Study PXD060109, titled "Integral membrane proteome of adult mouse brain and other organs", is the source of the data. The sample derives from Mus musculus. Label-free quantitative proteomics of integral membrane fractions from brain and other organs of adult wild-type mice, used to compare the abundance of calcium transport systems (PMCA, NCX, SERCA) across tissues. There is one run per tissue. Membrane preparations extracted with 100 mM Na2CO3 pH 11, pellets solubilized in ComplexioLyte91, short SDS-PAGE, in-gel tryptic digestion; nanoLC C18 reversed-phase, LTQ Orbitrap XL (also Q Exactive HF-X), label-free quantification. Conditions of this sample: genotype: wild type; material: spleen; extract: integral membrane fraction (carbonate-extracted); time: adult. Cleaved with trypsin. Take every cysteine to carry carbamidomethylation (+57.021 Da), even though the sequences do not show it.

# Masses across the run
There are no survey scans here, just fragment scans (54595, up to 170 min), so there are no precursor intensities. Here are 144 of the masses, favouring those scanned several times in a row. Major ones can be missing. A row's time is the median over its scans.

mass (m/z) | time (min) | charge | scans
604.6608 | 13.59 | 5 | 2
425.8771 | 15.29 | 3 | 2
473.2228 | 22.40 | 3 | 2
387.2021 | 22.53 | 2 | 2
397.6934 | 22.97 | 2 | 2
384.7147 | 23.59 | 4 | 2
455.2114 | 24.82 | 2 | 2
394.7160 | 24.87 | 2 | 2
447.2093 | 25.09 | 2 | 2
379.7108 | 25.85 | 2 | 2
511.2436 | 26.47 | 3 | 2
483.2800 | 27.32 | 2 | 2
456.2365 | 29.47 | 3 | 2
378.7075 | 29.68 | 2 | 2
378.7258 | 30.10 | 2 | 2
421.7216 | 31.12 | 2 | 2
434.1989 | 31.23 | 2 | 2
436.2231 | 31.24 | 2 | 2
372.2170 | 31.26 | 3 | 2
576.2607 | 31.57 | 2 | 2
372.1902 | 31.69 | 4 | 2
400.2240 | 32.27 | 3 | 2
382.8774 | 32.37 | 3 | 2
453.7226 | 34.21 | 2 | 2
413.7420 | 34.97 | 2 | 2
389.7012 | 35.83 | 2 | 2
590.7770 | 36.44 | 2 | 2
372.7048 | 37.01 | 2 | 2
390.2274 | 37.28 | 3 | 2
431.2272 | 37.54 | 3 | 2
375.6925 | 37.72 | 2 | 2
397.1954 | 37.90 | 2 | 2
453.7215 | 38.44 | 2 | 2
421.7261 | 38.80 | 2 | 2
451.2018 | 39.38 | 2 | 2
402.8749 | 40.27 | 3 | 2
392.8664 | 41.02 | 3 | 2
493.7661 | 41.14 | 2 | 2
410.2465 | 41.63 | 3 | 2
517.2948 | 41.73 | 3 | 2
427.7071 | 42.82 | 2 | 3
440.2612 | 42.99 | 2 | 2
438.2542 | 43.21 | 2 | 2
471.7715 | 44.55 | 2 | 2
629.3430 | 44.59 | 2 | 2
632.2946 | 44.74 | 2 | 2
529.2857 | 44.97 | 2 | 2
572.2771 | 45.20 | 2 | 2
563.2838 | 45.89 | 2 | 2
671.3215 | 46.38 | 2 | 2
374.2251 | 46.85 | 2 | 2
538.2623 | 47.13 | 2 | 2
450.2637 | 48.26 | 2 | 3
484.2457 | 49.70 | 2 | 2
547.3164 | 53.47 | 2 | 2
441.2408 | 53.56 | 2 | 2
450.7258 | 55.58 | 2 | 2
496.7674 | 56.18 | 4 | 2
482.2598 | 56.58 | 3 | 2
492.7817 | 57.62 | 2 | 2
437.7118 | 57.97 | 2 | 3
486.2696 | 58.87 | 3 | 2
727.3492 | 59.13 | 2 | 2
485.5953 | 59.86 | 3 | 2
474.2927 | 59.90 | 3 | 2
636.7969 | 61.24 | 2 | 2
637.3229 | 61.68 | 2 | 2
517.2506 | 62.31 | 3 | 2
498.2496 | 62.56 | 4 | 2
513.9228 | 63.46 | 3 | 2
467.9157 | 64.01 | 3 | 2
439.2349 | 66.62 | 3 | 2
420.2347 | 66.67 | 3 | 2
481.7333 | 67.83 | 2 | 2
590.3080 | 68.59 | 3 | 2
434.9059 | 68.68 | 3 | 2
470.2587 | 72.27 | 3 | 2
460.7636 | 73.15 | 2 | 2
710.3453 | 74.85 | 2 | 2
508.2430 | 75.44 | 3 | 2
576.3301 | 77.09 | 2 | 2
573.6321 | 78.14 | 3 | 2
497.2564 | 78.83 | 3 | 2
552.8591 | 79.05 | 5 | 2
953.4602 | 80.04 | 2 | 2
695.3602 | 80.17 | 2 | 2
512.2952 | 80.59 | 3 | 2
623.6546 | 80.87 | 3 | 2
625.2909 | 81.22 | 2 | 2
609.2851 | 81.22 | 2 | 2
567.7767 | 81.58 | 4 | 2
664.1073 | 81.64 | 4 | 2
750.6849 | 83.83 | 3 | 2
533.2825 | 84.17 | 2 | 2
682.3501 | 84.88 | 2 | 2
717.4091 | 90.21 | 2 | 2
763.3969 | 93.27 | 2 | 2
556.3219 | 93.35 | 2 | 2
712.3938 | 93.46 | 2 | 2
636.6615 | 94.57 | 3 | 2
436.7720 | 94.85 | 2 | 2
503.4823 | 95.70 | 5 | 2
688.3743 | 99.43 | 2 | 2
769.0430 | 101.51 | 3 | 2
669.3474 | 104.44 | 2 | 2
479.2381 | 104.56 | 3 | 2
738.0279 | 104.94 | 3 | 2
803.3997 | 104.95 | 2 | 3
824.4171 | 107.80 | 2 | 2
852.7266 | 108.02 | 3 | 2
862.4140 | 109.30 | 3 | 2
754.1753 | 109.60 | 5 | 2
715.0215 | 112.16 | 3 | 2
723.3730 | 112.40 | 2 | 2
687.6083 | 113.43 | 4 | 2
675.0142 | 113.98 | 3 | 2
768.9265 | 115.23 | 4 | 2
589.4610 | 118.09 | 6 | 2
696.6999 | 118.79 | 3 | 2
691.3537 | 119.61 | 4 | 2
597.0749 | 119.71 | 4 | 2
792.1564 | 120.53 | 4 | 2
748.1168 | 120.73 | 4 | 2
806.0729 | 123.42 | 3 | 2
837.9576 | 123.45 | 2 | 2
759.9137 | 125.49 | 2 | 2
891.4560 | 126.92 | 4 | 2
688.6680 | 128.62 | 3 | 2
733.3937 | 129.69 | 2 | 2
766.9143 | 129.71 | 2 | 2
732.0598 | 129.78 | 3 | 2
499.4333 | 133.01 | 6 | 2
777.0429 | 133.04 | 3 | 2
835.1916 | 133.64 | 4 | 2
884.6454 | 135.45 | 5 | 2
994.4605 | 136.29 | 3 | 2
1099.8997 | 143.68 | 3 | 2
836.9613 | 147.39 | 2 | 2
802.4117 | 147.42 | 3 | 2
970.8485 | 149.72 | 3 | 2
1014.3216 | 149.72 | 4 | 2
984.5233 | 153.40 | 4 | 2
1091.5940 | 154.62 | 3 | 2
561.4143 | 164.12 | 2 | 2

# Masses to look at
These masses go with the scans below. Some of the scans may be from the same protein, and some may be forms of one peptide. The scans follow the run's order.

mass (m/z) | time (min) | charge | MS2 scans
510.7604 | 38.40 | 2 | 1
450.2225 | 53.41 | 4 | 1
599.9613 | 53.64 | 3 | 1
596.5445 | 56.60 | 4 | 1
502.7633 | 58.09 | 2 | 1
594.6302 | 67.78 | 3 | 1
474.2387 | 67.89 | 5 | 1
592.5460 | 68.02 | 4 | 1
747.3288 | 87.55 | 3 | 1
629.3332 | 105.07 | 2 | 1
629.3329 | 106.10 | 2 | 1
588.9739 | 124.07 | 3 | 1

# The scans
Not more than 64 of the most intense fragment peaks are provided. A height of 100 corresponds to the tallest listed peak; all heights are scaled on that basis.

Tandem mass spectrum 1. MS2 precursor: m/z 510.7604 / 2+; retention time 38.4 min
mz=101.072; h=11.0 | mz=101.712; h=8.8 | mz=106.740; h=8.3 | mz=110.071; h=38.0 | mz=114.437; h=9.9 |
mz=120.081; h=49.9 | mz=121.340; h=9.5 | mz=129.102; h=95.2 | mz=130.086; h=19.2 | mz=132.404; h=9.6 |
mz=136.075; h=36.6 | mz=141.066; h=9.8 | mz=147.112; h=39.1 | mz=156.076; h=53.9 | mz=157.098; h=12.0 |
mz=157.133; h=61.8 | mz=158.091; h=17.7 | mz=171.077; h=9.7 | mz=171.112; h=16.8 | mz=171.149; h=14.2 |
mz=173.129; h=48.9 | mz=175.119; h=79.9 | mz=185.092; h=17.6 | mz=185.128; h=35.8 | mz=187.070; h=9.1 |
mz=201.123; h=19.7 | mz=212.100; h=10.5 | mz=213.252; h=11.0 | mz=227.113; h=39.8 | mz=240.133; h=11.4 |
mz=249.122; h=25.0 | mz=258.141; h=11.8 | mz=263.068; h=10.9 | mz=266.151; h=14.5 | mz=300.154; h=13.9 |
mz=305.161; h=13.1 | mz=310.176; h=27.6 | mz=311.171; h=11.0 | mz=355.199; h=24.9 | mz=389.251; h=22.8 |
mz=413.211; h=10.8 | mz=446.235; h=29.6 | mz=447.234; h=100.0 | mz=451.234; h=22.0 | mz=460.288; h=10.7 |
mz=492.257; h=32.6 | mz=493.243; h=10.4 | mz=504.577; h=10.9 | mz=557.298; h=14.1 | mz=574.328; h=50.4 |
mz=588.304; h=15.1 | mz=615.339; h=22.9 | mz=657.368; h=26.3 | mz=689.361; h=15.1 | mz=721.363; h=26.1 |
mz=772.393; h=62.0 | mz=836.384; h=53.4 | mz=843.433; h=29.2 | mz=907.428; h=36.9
Assignments:
* 175.119 = y1
* 389.251 = y3
* 460.288 = y4
* 574.328 = y5
* 721.363 = y6
* 836.384 = y7
* 907.428 = y8
* 185.128 = b2
* 300.154 = b3
* 158.091 = y1-NH3
* 557.298 = y5-NH3
* 657.368 = y6-CH4SO
* 772.393 = y7-CH4SO
* 843.433 = y8-CH4SO
* 157.133 = a2
Candidate: LADM(+15.99)NATIR
Probability correct: 99%
Close rivals: none close
Source protein: Ferroportin (Slc40a1, Q9JHI9)

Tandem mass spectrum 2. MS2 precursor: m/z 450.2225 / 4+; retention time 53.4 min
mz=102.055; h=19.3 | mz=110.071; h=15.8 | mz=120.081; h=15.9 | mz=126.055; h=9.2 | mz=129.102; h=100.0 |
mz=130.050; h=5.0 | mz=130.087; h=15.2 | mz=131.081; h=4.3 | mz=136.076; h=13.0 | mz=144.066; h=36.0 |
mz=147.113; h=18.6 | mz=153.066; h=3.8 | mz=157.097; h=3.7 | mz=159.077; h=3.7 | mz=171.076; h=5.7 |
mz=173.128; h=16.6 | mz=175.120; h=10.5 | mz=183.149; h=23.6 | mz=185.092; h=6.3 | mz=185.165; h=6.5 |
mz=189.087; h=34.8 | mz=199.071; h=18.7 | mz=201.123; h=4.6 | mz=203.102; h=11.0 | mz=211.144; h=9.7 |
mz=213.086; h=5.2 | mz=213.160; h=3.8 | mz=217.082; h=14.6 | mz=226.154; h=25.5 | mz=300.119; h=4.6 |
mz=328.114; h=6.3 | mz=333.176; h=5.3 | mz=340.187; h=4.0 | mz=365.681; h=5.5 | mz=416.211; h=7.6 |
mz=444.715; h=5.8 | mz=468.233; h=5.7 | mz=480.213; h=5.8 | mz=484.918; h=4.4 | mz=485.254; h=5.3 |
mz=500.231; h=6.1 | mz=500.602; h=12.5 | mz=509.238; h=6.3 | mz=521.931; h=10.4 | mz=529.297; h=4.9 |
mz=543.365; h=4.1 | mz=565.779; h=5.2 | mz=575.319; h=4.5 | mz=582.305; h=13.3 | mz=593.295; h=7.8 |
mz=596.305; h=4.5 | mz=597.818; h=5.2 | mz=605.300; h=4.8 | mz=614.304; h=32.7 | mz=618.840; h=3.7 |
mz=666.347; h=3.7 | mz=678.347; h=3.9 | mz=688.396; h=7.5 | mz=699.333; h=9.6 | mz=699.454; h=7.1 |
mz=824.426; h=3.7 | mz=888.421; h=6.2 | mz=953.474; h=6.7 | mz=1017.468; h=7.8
Assignments:
* 147.113 = y1
* 333.176 = y3
* 480.213 = y4
* 593.295 = y5
* 365.681 = y6++
* 888.421 = y8
* 444.715 = y8++
* 1017.468 = y9
* 509.238 = y9++
* 565.779 = y10++
* 614.304 = y11++
* 678.347 = y12++
* 484.918 = y13+++
* 217.082 = b2
* 129.102 = y1-H2O
* 130.087 = y1-NH3
* 416.211 = y4-CH4SO
* 529.297 = y5-CH4SO
* 824.426 = y8-CH4SO
* 953.474 = y9-CH4SO
* 500.231 = y9-H2O++
* 582.305 = y11-CH4SO++
* 605.300 = y11-H2O++
* 199.071 = b2-H2O
* 328.114 = b3-H2O
* 189.087 = a2
* 340.187 = int(PLE)
* 102.055 = imm E
* 110.071 = imm H
* 485.254 = y13+++ isotope
Candidate: DTEPKPLEGTHLM(+15.99)GEK
Probability correct: 99%
Close rivals: none close
Source protein: Ferroportin (Slc40a1, Q9JHI9)

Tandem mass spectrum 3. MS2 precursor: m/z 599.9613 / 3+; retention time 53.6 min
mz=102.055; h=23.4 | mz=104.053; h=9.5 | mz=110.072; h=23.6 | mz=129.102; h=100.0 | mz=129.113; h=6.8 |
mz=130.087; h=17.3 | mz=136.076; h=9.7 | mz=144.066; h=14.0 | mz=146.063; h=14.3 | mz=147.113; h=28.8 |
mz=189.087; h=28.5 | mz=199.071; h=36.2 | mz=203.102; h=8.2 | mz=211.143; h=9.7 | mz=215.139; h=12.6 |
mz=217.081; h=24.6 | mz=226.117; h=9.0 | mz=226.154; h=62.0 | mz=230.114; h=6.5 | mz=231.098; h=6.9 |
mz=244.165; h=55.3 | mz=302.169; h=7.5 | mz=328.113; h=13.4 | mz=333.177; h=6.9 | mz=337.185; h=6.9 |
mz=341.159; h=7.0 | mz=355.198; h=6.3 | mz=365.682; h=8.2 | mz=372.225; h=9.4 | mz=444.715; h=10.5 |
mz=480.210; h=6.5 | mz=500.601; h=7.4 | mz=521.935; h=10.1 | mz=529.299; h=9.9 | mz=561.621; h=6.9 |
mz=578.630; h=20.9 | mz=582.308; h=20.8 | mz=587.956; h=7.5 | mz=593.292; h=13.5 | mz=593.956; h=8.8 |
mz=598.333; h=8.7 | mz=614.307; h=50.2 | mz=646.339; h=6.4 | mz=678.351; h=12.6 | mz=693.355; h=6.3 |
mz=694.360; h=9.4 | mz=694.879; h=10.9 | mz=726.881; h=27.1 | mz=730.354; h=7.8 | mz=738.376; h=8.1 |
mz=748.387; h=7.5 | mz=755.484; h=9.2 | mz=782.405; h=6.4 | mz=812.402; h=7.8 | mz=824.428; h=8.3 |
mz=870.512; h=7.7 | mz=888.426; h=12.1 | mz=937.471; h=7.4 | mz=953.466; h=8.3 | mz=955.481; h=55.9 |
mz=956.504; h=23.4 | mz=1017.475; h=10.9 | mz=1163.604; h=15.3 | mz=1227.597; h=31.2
The same neutral mass as scan 2, at another charge and at about the same time. The peaks in common include scan 2's y4, y5, y6++, y8, y8++, y9, y11++ and y12++.
Assignments:
* 147.113 = y1
* 333.177 = y3
* 480.210 = y4
* 593.292 = y5
* 730.354 = y6
* 365.682 = y6++
* 888.426 = y8
* 444.715 = y8++
* 1017.475 = y9
* 1227.597 = y11
* 614.307 = y11++
* 678.351 = y12++
* 726.881 = y13++
* 561.621 = y15+++
* 217.081 = b2
* 129.102 = y1-H2O
* 130.087 = y1-NH3
* 529.299 = y5-CH4SO
* 824.428 = y8-CH4SO
* 953.466 = y9-CH4SO
* 1163.604 = y11-CH4SO
* 582.308 = y11-CH4SO++
* 694.879 = y13-CH4SO++
* 782.405 = y14-H2O++
* 199.071 = b2-H2O
* 328.113 = b3-H2O
* 189.087 = a2
* 578.630 = precursor-CH4SO+++
* 593.956 = precursor-H2O+++
* 337.185 = int(EPK-H2O)
* 355.198 = int(EPK)
* 102.055 = imm E
* 104.053 = imm M
* 110.072 = imm H
Candidate: DTEPKPLEGTHLM(+15.99)GEK
Probability correct: 99%
Close rivals: none close
Source protein: Ferroportin (Slc40a1, Q9JHI9)

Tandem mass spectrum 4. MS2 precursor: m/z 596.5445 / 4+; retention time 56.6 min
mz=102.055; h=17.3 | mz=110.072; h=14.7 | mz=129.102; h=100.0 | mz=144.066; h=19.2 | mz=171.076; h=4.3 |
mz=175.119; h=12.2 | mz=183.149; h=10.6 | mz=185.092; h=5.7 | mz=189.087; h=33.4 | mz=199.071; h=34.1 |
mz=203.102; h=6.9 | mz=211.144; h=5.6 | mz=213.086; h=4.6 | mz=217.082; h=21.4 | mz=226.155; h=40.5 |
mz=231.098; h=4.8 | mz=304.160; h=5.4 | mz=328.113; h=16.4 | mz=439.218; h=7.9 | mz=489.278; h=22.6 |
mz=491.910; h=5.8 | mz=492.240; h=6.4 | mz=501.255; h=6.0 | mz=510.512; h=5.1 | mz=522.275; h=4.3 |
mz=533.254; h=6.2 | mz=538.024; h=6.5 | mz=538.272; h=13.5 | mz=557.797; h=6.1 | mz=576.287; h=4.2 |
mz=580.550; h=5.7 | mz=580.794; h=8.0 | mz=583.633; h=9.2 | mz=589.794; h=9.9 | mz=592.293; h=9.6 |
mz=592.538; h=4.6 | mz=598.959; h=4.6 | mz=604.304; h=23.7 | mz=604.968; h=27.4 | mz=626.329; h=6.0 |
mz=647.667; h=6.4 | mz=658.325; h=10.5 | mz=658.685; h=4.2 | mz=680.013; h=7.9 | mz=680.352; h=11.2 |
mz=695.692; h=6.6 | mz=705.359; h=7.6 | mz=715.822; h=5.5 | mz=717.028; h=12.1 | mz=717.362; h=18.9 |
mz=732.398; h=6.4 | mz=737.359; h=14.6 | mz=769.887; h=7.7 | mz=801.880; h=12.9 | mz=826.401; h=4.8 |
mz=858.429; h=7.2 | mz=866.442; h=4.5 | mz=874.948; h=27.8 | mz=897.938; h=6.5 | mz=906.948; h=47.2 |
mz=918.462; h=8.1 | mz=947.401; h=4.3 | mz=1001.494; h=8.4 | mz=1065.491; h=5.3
Against scan 3, this peptide measures about 585.29 Da heavier. Shared peaks include scan 3's b2. Shifted by that mass, divided by the ion's charge: scan 3's y1 to 732.398 (y6 here), y3 to 918.462 (y8 here), y4 to 1065.491 (y9 here), y6++ to 658.325 (y11++ here), y8++ to 737.359 (y13++ here).
Assignments:
* 175.119 = y1
* 489.278 = y4
* 604.304 = y5
* 732.398 = y6
* 918.462 = y8
* 1065.491 = y9
* 533.254 = y9++
* 589.794 = y10++
* 658.325 = y11++
* 439.218 = y11+++
* 737.359 = y13++
* 491.910 = y13+++
* 801.880 = y14++
* 858.429 = y15++
* 906.948 = y16++
* 604.968 = y16+++
* 647.667 = y17+++
* 680.013 = y18+++
* 217.082 = b2
* 1001.494 = y9-CH4SO
* 501.255 = y9-CH4SO++
* 557.797 = y10-CH4SO++
* 580.794 = y10-H2O++
* 626.329 = y11-CH4SO++
* 705.359 = y13-CH4SO++
* 874.948 = y16-CH4SO++
* 897.938 = y16-H2O++
* 199.071 = b2-H2O
* 328.113 = b3-H2O
* 189.087 = a2
* 592.293 = precursor-NH3++++
* 183.149 = int(PL-CO)
* 203.102 = int(TE-CO)
* 211.144 = int(PL)
* 213.086 = int(TE-H2O)
* 226.155 = int(PK)
* 231.098 = int(TE)
* 102.055 = imm E
* 110.072 = imm H
* 492.240 = y13+++ isotope
* 680.352 = y18+++ isotope
Candidate: DTEPKPLEGTHLM(+15.99)GEKDSNIR
Probability correct: 99%
Close rivals: none close
Source protein: Ferroportin (Slc40a1, Q9JHI9)

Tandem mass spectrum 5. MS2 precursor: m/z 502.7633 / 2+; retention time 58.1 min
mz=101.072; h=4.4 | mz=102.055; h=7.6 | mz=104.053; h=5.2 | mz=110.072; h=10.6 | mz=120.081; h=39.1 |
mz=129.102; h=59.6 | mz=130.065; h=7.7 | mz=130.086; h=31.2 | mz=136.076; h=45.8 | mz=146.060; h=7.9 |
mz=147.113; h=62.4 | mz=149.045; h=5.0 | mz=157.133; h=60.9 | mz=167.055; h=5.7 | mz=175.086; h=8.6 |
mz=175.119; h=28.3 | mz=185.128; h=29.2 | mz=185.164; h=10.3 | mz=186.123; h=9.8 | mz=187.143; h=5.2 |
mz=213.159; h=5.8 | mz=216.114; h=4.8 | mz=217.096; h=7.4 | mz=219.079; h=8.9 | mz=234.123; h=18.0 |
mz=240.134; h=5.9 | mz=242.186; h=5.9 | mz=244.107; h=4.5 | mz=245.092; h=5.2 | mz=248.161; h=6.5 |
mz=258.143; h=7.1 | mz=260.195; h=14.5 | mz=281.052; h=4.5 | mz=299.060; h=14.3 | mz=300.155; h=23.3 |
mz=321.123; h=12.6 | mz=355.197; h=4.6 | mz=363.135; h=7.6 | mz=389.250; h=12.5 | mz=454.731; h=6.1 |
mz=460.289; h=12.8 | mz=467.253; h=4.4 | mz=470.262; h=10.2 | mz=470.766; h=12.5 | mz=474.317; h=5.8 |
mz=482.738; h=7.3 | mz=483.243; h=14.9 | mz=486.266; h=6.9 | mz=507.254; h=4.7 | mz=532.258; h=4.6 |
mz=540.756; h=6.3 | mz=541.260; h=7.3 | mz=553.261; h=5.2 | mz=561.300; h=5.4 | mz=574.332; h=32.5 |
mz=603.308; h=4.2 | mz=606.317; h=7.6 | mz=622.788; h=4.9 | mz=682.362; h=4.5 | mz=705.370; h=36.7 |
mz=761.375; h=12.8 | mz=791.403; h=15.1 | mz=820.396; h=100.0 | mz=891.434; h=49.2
Compared with scan 1, this peptide measures about 15.99 Da lighter. The peaks in common include scan 1's b2, b3, y1, y3, y4 and y5. Moved by the same mass: that scan's y6 to 705.370, y7 to 820.396, y8 to 891.434.
Assignments:
* 175.119 = y1
* 389.250 = y3
* 460.289 = y4
* 574.332 = y5
* 705.370 = y6
* 820.396 = y7
* 891.434 = y8
* 185.128 = b2
* 300.155 = b3
* 157.133 = a2
* 104.053 = imm M
Candidate: LADMNATIR
Probability correct: 99%
Close rivals: none close
Source protein: Ferroportin (Slc40a1, Q9JHI9)

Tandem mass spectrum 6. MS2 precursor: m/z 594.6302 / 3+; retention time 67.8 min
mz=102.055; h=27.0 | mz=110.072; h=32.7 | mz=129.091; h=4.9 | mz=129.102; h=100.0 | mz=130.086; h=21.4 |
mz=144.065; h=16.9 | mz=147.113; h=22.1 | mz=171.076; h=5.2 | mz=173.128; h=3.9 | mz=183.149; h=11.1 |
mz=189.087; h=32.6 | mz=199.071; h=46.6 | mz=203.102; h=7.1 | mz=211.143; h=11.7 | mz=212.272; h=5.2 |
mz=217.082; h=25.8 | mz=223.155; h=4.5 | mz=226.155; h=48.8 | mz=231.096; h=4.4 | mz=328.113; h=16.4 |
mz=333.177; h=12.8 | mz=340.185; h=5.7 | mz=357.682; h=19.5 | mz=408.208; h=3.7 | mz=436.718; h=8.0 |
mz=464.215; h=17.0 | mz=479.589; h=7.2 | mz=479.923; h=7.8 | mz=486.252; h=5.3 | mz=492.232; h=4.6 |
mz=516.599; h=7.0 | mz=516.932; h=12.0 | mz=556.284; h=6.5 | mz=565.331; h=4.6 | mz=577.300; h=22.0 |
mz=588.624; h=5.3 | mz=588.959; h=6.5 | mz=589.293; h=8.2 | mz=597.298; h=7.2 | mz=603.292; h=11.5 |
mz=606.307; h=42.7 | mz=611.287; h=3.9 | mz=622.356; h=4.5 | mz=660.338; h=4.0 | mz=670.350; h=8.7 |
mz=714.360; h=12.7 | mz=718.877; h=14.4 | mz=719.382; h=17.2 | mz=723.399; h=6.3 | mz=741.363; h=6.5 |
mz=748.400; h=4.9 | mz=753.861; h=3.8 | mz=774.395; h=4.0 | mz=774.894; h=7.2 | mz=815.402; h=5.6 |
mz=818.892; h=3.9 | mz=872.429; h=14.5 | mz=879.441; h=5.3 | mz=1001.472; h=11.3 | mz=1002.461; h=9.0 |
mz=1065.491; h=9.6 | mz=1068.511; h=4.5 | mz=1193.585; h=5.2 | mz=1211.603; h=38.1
Against scan 2, the neutral mass is about 15.99 Da lighter. Shared peaks include that scan's b2, y1 and y3. Shifted by that mass, divided by the ion's charge: scan 2's y4 to 464.215, y5 to 577.300, y6++ to 357.682, y8 to 872.429, y8++ to 436.718.
Assignments:
* 147.113 = y1
* 333.177 = y3
* 464.215 = y4
* 577.300 = y5
* 714.360 = y6
* 357.682 = y6++
* 815.402 = y7
* 408.208 = y7++
* 872.429 = y8
* 436.718 = y8++
* 1001.472 = y9
* 1211.603 = y11
* 606.307 = y11++
* 670.350 = y12++
* 718.877 = y13++
* 479.589 = y13+++
* 556.284 = y15+++
* 217.082 = b2
* 1068.511 = b10
* 603.292 = b11++
* 753.861 = b14++
* 129.102 = y1-H2O
* 130.086 = y1-NH3
* 492.232 = y9-H2O++
* 1193.585 = y11-H2O
* 597.298 = y11-H2O++
* 774.395 = y14-H2O++
* 774.894 = y14-NH3++
* 199.071 = b2-H2O
* 328.113 = b3-H2O
* 189.087 = a2
* 588.624 = precursor-H2O+++
* 588.959 = precursor-NH3+++
* 183.149 = int(PL-CO)
* 203.102 = int(TE-CO)
* 211.143 = int(PL)
* 226.155 = int(PK)
* 231.096 = int(TE)
* 340.185 = int(PLE)
* 565.331 = int(PKPLE)
* 622.356 = int(PKPLEG)
* 102.055 = imm E
* 110.072 = imm H
* 479.923 = y13+++ isotope
* 589.293 = precursor-NH3+++ isotope
* 719.382 = y13++ isotope
Candidate: DTEPKPLEGTHLMGEK
Probability correct: 99%
Close rivals: none close
Source protein: Ferroportin (Slc40a1, Q9JHI9)

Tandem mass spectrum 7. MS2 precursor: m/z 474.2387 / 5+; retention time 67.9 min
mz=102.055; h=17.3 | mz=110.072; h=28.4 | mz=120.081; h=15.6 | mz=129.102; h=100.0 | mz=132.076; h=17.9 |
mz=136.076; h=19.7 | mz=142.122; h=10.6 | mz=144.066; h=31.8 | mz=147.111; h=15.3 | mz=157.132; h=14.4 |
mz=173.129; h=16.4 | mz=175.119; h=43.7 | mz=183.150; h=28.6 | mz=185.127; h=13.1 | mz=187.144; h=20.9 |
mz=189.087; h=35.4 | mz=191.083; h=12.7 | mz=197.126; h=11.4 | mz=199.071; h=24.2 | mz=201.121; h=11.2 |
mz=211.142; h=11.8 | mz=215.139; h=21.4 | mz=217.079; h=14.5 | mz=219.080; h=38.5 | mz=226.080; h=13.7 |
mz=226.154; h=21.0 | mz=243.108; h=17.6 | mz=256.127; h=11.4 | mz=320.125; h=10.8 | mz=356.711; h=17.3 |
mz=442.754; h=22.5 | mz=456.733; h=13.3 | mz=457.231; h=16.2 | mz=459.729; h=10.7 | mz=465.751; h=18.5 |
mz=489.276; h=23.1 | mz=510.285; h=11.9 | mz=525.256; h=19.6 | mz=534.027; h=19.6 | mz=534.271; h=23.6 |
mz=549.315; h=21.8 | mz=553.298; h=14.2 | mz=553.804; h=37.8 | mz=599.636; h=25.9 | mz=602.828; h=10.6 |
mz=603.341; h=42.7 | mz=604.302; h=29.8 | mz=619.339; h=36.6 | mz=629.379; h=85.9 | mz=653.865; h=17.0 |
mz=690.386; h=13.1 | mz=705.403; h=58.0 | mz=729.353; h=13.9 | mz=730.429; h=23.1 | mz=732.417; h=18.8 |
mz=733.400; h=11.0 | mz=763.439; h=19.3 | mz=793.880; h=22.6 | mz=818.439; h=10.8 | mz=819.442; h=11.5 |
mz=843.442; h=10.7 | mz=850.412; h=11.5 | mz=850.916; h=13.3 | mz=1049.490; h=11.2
Compared with scan 4, the neutral mass is about 15.99 Da lighter. Recurring here: that scan's b2, y1, y4 and y5. Shifted by that mass, divided by the ion's charge: that scan's y9 to 1049.490, y9++ to 525.256, y13++ to 729.353, y14++ to 793.880, y16+++ to 599.636.
Assignments:
* 175.119 = y1
* 489.276 = y4
* 604.302 = y5
* 459.729 = y8++
* 1049.490 = y9
* 525.256 = y9++
* 729.353 = y13++
* 793.880 = y14++
* 850.412 = y15++
* 599.636 = y16+++
* 217.079 = b2
* 843.442 = y7-H2O
* 199.071 = b2-H2O
* 189.087 = a2
* 102.055 = imm E
* 110.072 = imm H
* 850.916 = y15++ isotope
Candidate: DTEPKPLEGTHLMGEKDSNIR
Probability correct: 99%
Close rivals: none close
Source protein: Ferroportin (Slc40a1, Q9JHI9)

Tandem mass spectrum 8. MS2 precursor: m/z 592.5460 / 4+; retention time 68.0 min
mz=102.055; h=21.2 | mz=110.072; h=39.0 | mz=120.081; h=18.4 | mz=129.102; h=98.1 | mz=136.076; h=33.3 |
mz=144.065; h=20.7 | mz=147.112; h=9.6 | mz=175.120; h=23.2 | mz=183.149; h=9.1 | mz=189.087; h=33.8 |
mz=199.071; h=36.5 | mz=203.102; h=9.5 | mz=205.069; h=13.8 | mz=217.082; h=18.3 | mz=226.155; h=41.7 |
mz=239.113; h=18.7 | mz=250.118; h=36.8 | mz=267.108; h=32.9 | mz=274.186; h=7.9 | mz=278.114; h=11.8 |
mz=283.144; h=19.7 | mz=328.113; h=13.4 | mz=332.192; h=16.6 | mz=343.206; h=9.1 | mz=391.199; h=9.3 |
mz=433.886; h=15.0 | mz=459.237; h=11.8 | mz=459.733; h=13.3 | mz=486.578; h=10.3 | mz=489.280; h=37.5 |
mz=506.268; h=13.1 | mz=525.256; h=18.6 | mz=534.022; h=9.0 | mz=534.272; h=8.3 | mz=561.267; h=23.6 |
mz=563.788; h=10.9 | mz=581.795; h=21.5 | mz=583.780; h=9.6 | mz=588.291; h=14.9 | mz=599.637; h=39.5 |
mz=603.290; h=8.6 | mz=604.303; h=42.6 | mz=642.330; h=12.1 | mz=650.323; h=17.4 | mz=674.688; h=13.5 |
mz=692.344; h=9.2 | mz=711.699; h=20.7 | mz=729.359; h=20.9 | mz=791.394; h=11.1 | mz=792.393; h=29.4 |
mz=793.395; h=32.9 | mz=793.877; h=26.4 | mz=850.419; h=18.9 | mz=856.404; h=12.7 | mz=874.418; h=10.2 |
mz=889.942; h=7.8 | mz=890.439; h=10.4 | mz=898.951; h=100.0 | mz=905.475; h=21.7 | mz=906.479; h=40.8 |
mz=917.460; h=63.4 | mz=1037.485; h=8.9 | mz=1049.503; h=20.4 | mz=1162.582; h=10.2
The same neutral mass as scan 7, at another charge and at about the same time. Recurring here: scan 7's y5, y8++, y9, y9++, y13++, y14++, y15++ and y16+++.
Assignments:
* 175.120 = y1
* 489.280 = y4
* 604.303 = y5
* 459.733 = y8++
* 1049.503 = y9
* 525.256 = y9++
* 1162.582 = y10
* 581.795 = y10++
* 650.323 = y11++
* 433.886 = y11+++
* 729.359 = y13++
* 486.578 = y13+++
* 793.877 = y14++
* 850.419 = y15++
* 898.951 = y16++
* 599.637 = y16+++
* 642.330 = y17+++
* 674.688 = y18+++
* 506.268 = y18++++
* 563.788 = y20++++
* 217.082 = b2
* 603.290 = b11++
* 692.344 = y12-NH3++
* 889.942 = y16-H2O++
* 890.439 = y16-NH3++
* 199.071 = b2-H2O
* 328.113 = b3-H2O
* 189.087 = a2
* 588.291 = precursor-NH3++++
* 226.155 = int(PK)
* 239.113 = int(TH)
* 102.055 = imm E
* 110.072 = imm H
Candidate: DTEPKPLEGTHLMGEKDSNIR
Probability correct: 99%
Close rivals: none close
Source protein: Ferroportin (Slc40a1, Q9JHI9)

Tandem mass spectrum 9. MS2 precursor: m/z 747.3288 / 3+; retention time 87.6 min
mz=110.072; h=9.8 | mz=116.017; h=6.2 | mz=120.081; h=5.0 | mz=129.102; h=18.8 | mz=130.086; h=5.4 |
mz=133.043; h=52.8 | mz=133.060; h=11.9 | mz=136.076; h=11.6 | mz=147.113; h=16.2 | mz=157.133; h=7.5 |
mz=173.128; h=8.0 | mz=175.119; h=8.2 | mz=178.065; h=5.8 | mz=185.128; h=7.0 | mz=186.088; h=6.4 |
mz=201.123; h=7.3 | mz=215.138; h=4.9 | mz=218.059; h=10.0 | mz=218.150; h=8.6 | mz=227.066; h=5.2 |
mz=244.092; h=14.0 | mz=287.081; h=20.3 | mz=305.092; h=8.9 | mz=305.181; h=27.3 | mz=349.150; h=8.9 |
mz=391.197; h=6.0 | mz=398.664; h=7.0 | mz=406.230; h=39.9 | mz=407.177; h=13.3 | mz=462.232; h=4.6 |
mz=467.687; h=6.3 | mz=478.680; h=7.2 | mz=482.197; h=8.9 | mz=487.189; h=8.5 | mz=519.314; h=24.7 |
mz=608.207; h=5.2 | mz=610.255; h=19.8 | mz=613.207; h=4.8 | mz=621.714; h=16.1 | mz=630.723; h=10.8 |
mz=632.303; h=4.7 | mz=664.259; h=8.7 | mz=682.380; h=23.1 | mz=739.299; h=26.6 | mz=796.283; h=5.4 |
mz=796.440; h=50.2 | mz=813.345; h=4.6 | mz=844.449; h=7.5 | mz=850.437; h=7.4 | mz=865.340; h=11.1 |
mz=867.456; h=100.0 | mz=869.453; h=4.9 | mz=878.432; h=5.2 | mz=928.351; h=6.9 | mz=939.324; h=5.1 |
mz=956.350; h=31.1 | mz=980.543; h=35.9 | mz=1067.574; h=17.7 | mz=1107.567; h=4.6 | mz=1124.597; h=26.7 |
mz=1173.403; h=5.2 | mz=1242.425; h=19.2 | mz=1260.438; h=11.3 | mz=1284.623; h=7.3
Assignments:
* 147.113 = y1
* 218.150 = y2
* 305.181 = y3
* 406.230 = y4
* 519.314 = y5
* 682.380 = y6
* 867.456 = y8
* 980.543 = y9
* 1067.574 = y10
* 1124.597 = y11
* 1284.623 = y12
* 244.092 = b2
* 482.197 = b4
* 610.255 = b5
* 739.299 = b6
* 398.664 = b7++
* 956.350 = b8
* 478.680 = b8++
* 1173.403 = b10
* 1260.438 = b11
* 630.723 = b11++
* 129.102 = y1-H2O
* 130.086 = y1-NH3
* 201.123 = y2-NH3
* 850.437 = y8-NH3
* 1107.567 = y11-NH3
* 227.066 = b2-NH3
* 939.324 = b8-NH3
* 1242.425 = b11-H2O
* 621.714 = b11-H2O++
* 928.351 = a8
* 157.133 = int(LA-CO)
* 185.128 = int(LA)
* 186.088 = int(AN)
* 215.138 = int(LT)
* 218.059 = int(GC)
* 287.081 = int(CGS-H2O)
* 305.092 = int(CGS)
* 349.150 = int(ANY)
* 391.197 = int(NYL)
* 462.232 = int(LANY)
* 110.072 = imm H
* 133.043 = imm C(cam)
* 136.076 = imm Y
Candidate: DQTHQEGCCGSLANYLTSAK
Probability correct: 99%
Close rivals: none close
Source protein: Ferroportin (Slc40a1, Q9JHI9)

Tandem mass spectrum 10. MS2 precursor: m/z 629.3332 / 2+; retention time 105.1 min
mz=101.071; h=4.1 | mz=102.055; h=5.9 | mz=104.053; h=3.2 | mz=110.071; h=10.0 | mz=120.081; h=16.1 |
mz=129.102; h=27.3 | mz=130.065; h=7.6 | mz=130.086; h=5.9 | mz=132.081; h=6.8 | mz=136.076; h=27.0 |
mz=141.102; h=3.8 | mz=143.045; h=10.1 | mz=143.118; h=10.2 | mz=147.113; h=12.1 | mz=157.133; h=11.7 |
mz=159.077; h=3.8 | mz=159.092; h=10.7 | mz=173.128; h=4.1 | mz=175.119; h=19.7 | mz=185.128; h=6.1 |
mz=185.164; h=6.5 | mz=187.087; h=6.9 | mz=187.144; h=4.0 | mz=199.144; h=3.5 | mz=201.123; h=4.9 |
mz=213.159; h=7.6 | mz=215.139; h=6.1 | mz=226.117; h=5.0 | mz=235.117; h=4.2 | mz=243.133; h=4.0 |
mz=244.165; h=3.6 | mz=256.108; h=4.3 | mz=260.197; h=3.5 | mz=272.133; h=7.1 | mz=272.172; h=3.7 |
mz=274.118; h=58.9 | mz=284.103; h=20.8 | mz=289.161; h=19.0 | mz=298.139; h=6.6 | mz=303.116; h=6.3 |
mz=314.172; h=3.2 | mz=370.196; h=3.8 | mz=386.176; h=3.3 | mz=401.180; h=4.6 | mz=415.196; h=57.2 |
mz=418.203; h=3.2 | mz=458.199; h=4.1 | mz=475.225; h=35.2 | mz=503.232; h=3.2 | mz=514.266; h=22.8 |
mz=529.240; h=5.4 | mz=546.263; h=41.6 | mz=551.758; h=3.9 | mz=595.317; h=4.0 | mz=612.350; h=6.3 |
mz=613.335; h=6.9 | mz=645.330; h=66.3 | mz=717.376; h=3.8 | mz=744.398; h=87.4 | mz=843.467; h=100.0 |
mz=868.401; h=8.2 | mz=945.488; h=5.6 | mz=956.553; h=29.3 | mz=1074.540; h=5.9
Assignments:
* 175.119 = y1
* 289.161 = y2
* 418.203 = y3
* 475.225 = y4
* 546.263 = y5
* 645.330 = y6
* 744.398 = y7
* 843.467 = y8
* 956.553 = y9
* 415.196 = b3
* 514.266 = b4
* 613.335 = b5
* 272.133 = y2-NH3
* 401.180 = y3-NH3
* 458.199 = y4-NH3
* 529.240 = y5-NH3
* 284.103 = b2-H2O
* 595.317 = b5-H2O
* 274.118 = a2
* 185.164 = int(IV-CO)
* 199.144 = int(VV)
* 213.159 = int(IV)
* 102.055 = imm E
* 159.092 = imm W
Candidate: DWIVVVAGENR
Probability correct: 99%
Close rivals: none close
Source protein: Ferroportin (Slc40a1, Q9JHI9)

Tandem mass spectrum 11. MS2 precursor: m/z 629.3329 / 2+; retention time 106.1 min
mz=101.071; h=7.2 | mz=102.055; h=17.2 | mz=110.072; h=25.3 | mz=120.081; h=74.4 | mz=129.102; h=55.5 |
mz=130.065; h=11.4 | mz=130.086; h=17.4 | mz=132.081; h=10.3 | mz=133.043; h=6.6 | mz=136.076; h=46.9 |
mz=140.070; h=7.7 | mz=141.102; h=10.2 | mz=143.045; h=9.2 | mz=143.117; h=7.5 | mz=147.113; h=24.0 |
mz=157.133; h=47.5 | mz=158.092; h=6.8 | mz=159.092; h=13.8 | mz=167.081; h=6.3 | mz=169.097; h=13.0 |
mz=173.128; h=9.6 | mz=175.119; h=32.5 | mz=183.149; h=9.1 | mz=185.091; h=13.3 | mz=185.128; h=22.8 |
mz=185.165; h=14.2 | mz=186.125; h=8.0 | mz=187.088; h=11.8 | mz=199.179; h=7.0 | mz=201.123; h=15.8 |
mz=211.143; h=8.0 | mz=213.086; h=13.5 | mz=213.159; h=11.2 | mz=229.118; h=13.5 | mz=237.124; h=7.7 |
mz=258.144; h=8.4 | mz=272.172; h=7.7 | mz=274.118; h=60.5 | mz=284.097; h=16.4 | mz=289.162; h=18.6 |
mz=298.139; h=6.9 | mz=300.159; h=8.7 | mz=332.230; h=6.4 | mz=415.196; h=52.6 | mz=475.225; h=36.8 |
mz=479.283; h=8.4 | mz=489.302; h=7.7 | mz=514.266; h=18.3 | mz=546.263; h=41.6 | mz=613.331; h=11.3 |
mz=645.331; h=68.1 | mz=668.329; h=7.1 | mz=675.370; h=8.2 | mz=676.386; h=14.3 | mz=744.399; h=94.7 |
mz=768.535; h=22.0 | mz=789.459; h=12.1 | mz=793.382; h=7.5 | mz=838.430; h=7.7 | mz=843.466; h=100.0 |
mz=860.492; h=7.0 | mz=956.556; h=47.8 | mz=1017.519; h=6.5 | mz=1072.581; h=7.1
The same precursor as scan 10. Shared peaks include that scan's y1, y2, y4, y5, y6, y7, y8 and y9.
Assignments:
* 175.119 = y1
* 289.162 = y2
* 475.225 = y4
* 546.263 = y5
* 645.331 = y6
* 744.399 = y7
* 843.466 = y8
* 956.556 = y9
* 415.196 = b3
* 514.266 = b4
* 613.331 = b5
* 158.092 = y1-NH3
* 274.118 = a2
* 185.165 = int(IV-CO)
* 213.159 = int(IV)
* 102.055 = imm E
* 159.092 = imm W
Candidate: DWIVVVAGENR
Probability correct: 99%
Close rivals: none close
Source protein: Ferroportin (Slc40a1, Q9JHI9)

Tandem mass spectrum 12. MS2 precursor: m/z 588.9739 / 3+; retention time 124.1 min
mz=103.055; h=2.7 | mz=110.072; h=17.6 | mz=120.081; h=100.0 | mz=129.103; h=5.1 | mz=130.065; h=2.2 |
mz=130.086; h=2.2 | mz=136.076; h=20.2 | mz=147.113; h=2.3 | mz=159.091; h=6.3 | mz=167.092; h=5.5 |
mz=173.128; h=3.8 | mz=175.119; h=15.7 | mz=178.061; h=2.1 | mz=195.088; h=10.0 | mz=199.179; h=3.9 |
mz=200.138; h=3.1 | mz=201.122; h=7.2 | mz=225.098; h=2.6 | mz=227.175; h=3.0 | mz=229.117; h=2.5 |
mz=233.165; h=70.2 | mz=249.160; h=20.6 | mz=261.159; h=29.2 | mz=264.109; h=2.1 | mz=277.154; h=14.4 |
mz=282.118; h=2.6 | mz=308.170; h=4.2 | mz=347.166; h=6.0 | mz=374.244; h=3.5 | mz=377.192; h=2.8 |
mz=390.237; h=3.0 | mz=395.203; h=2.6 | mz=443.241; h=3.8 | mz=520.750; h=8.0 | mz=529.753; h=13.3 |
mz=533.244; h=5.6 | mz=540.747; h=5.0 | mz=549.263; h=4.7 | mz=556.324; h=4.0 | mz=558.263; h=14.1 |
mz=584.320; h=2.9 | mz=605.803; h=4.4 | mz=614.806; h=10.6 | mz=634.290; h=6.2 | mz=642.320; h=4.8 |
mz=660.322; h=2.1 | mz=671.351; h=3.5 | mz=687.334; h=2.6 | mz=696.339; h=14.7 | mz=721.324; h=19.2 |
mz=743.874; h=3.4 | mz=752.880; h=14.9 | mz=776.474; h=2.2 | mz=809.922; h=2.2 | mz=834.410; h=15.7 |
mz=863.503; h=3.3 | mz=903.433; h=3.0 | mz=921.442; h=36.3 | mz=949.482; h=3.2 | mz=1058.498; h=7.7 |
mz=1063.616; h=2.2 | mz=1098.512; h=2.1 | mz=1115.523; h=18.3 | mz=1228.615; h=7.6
Assignments:
* 175.119 = y1
* 347.166 = y3
* 533.244 = y4
* 634.290 = y5
* 721.324 = y6
* 834.410 = y7
* 921.442 = y8
* 1058.498 = y9
* 529.753 = y9++
* 1115.523 = y10
* 558.263 = y10++
* 1228.615 = y11
* 614.806 = y11++
* 696.339 = y12++
* 752.880 = y13++
* 261.159 = b2
* 374.244 = b3
* 903.433 = y8-H2O
* 520.750 = y9-H2O++
* 549.263 = y10-H2O++
* 605.803 = y11-H2O++
* 687.334 = y12-H2O++
* 743.874 = y13-H2O++
* 233.165 = a2
* 167.092 = int(GH-CO)
* 173.128 = int(SL-CO)
* 195.088 = int(GH)
* 199.179 = int(LL-CO)
* 201.122 = int(SL)
* 225.098 = int(HS)
* 227.175 = int(LL)
* 249.160 = int(LY-CO)
* 264.109 = int(GHS-H2O)
* 277.154 = int(LY)
* 282.118 = int(GHS)
* 308.170 = int(LGH)
* 390.237 = int(LLY)
* 395.203 = int(LGHS)
* 110.072 = imm H
* 120.081 = imm F
* 136.076 = imm Y
* 159.091 = imm W
Candidate: FLLYLGHSLSTWGDR
Probability correct: 99%
Close rivals: none close
Source protein: Ferroportin (Slc40a1, Q9JHI9)

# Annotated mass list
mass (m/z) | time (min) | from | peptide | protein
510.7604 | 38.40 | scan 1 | LADM(+15.99)NATIR | Slc40a1
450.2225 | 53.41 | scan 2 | DTEPKPLEGTHLM(+15.99)GEK | Slc40a1
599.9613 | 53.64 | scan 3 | DTEPKPLEGTHLM(+15.99)GEK | Slc40a1
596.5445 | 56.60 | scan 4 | DTEPKPLEGTHLM(+15.99)GEKDSNIR | Slc40a1
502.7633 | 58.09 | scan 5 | LADMNATIR | Slc40a1
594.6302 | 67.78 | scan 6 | DTEPKPLEGTHLMGEK | Slc40a1
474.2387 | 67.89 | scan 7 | DTEPKPLEGTHLMGEKDSNIR | Slc40a1
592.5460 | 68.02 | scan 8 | DTEPKPLEGTHLMGEKDSNIR | Slc40a1
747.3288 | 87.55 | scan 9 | DQTHQEGCCGSLANYLTSAK | Slc40a1
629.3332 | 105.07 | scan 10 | DWIVVVAGENR | Slc40a1
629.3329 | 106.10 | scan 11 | DWIVVVAGENR | Slc40a1
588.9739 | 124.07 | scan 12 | FLLYLGHSLSTWGDR | Slc40a1

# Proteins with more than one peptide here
- Scans 1, 2, 3, 4, 5, 6, 7, 8, 9, 10, 11 and 12: 6 peptides of Ferroportin (Slc40a1, Q9JHI9). These scans cover residues 6-40, 157-167, 170-178 and 254-274 of its 570 residues.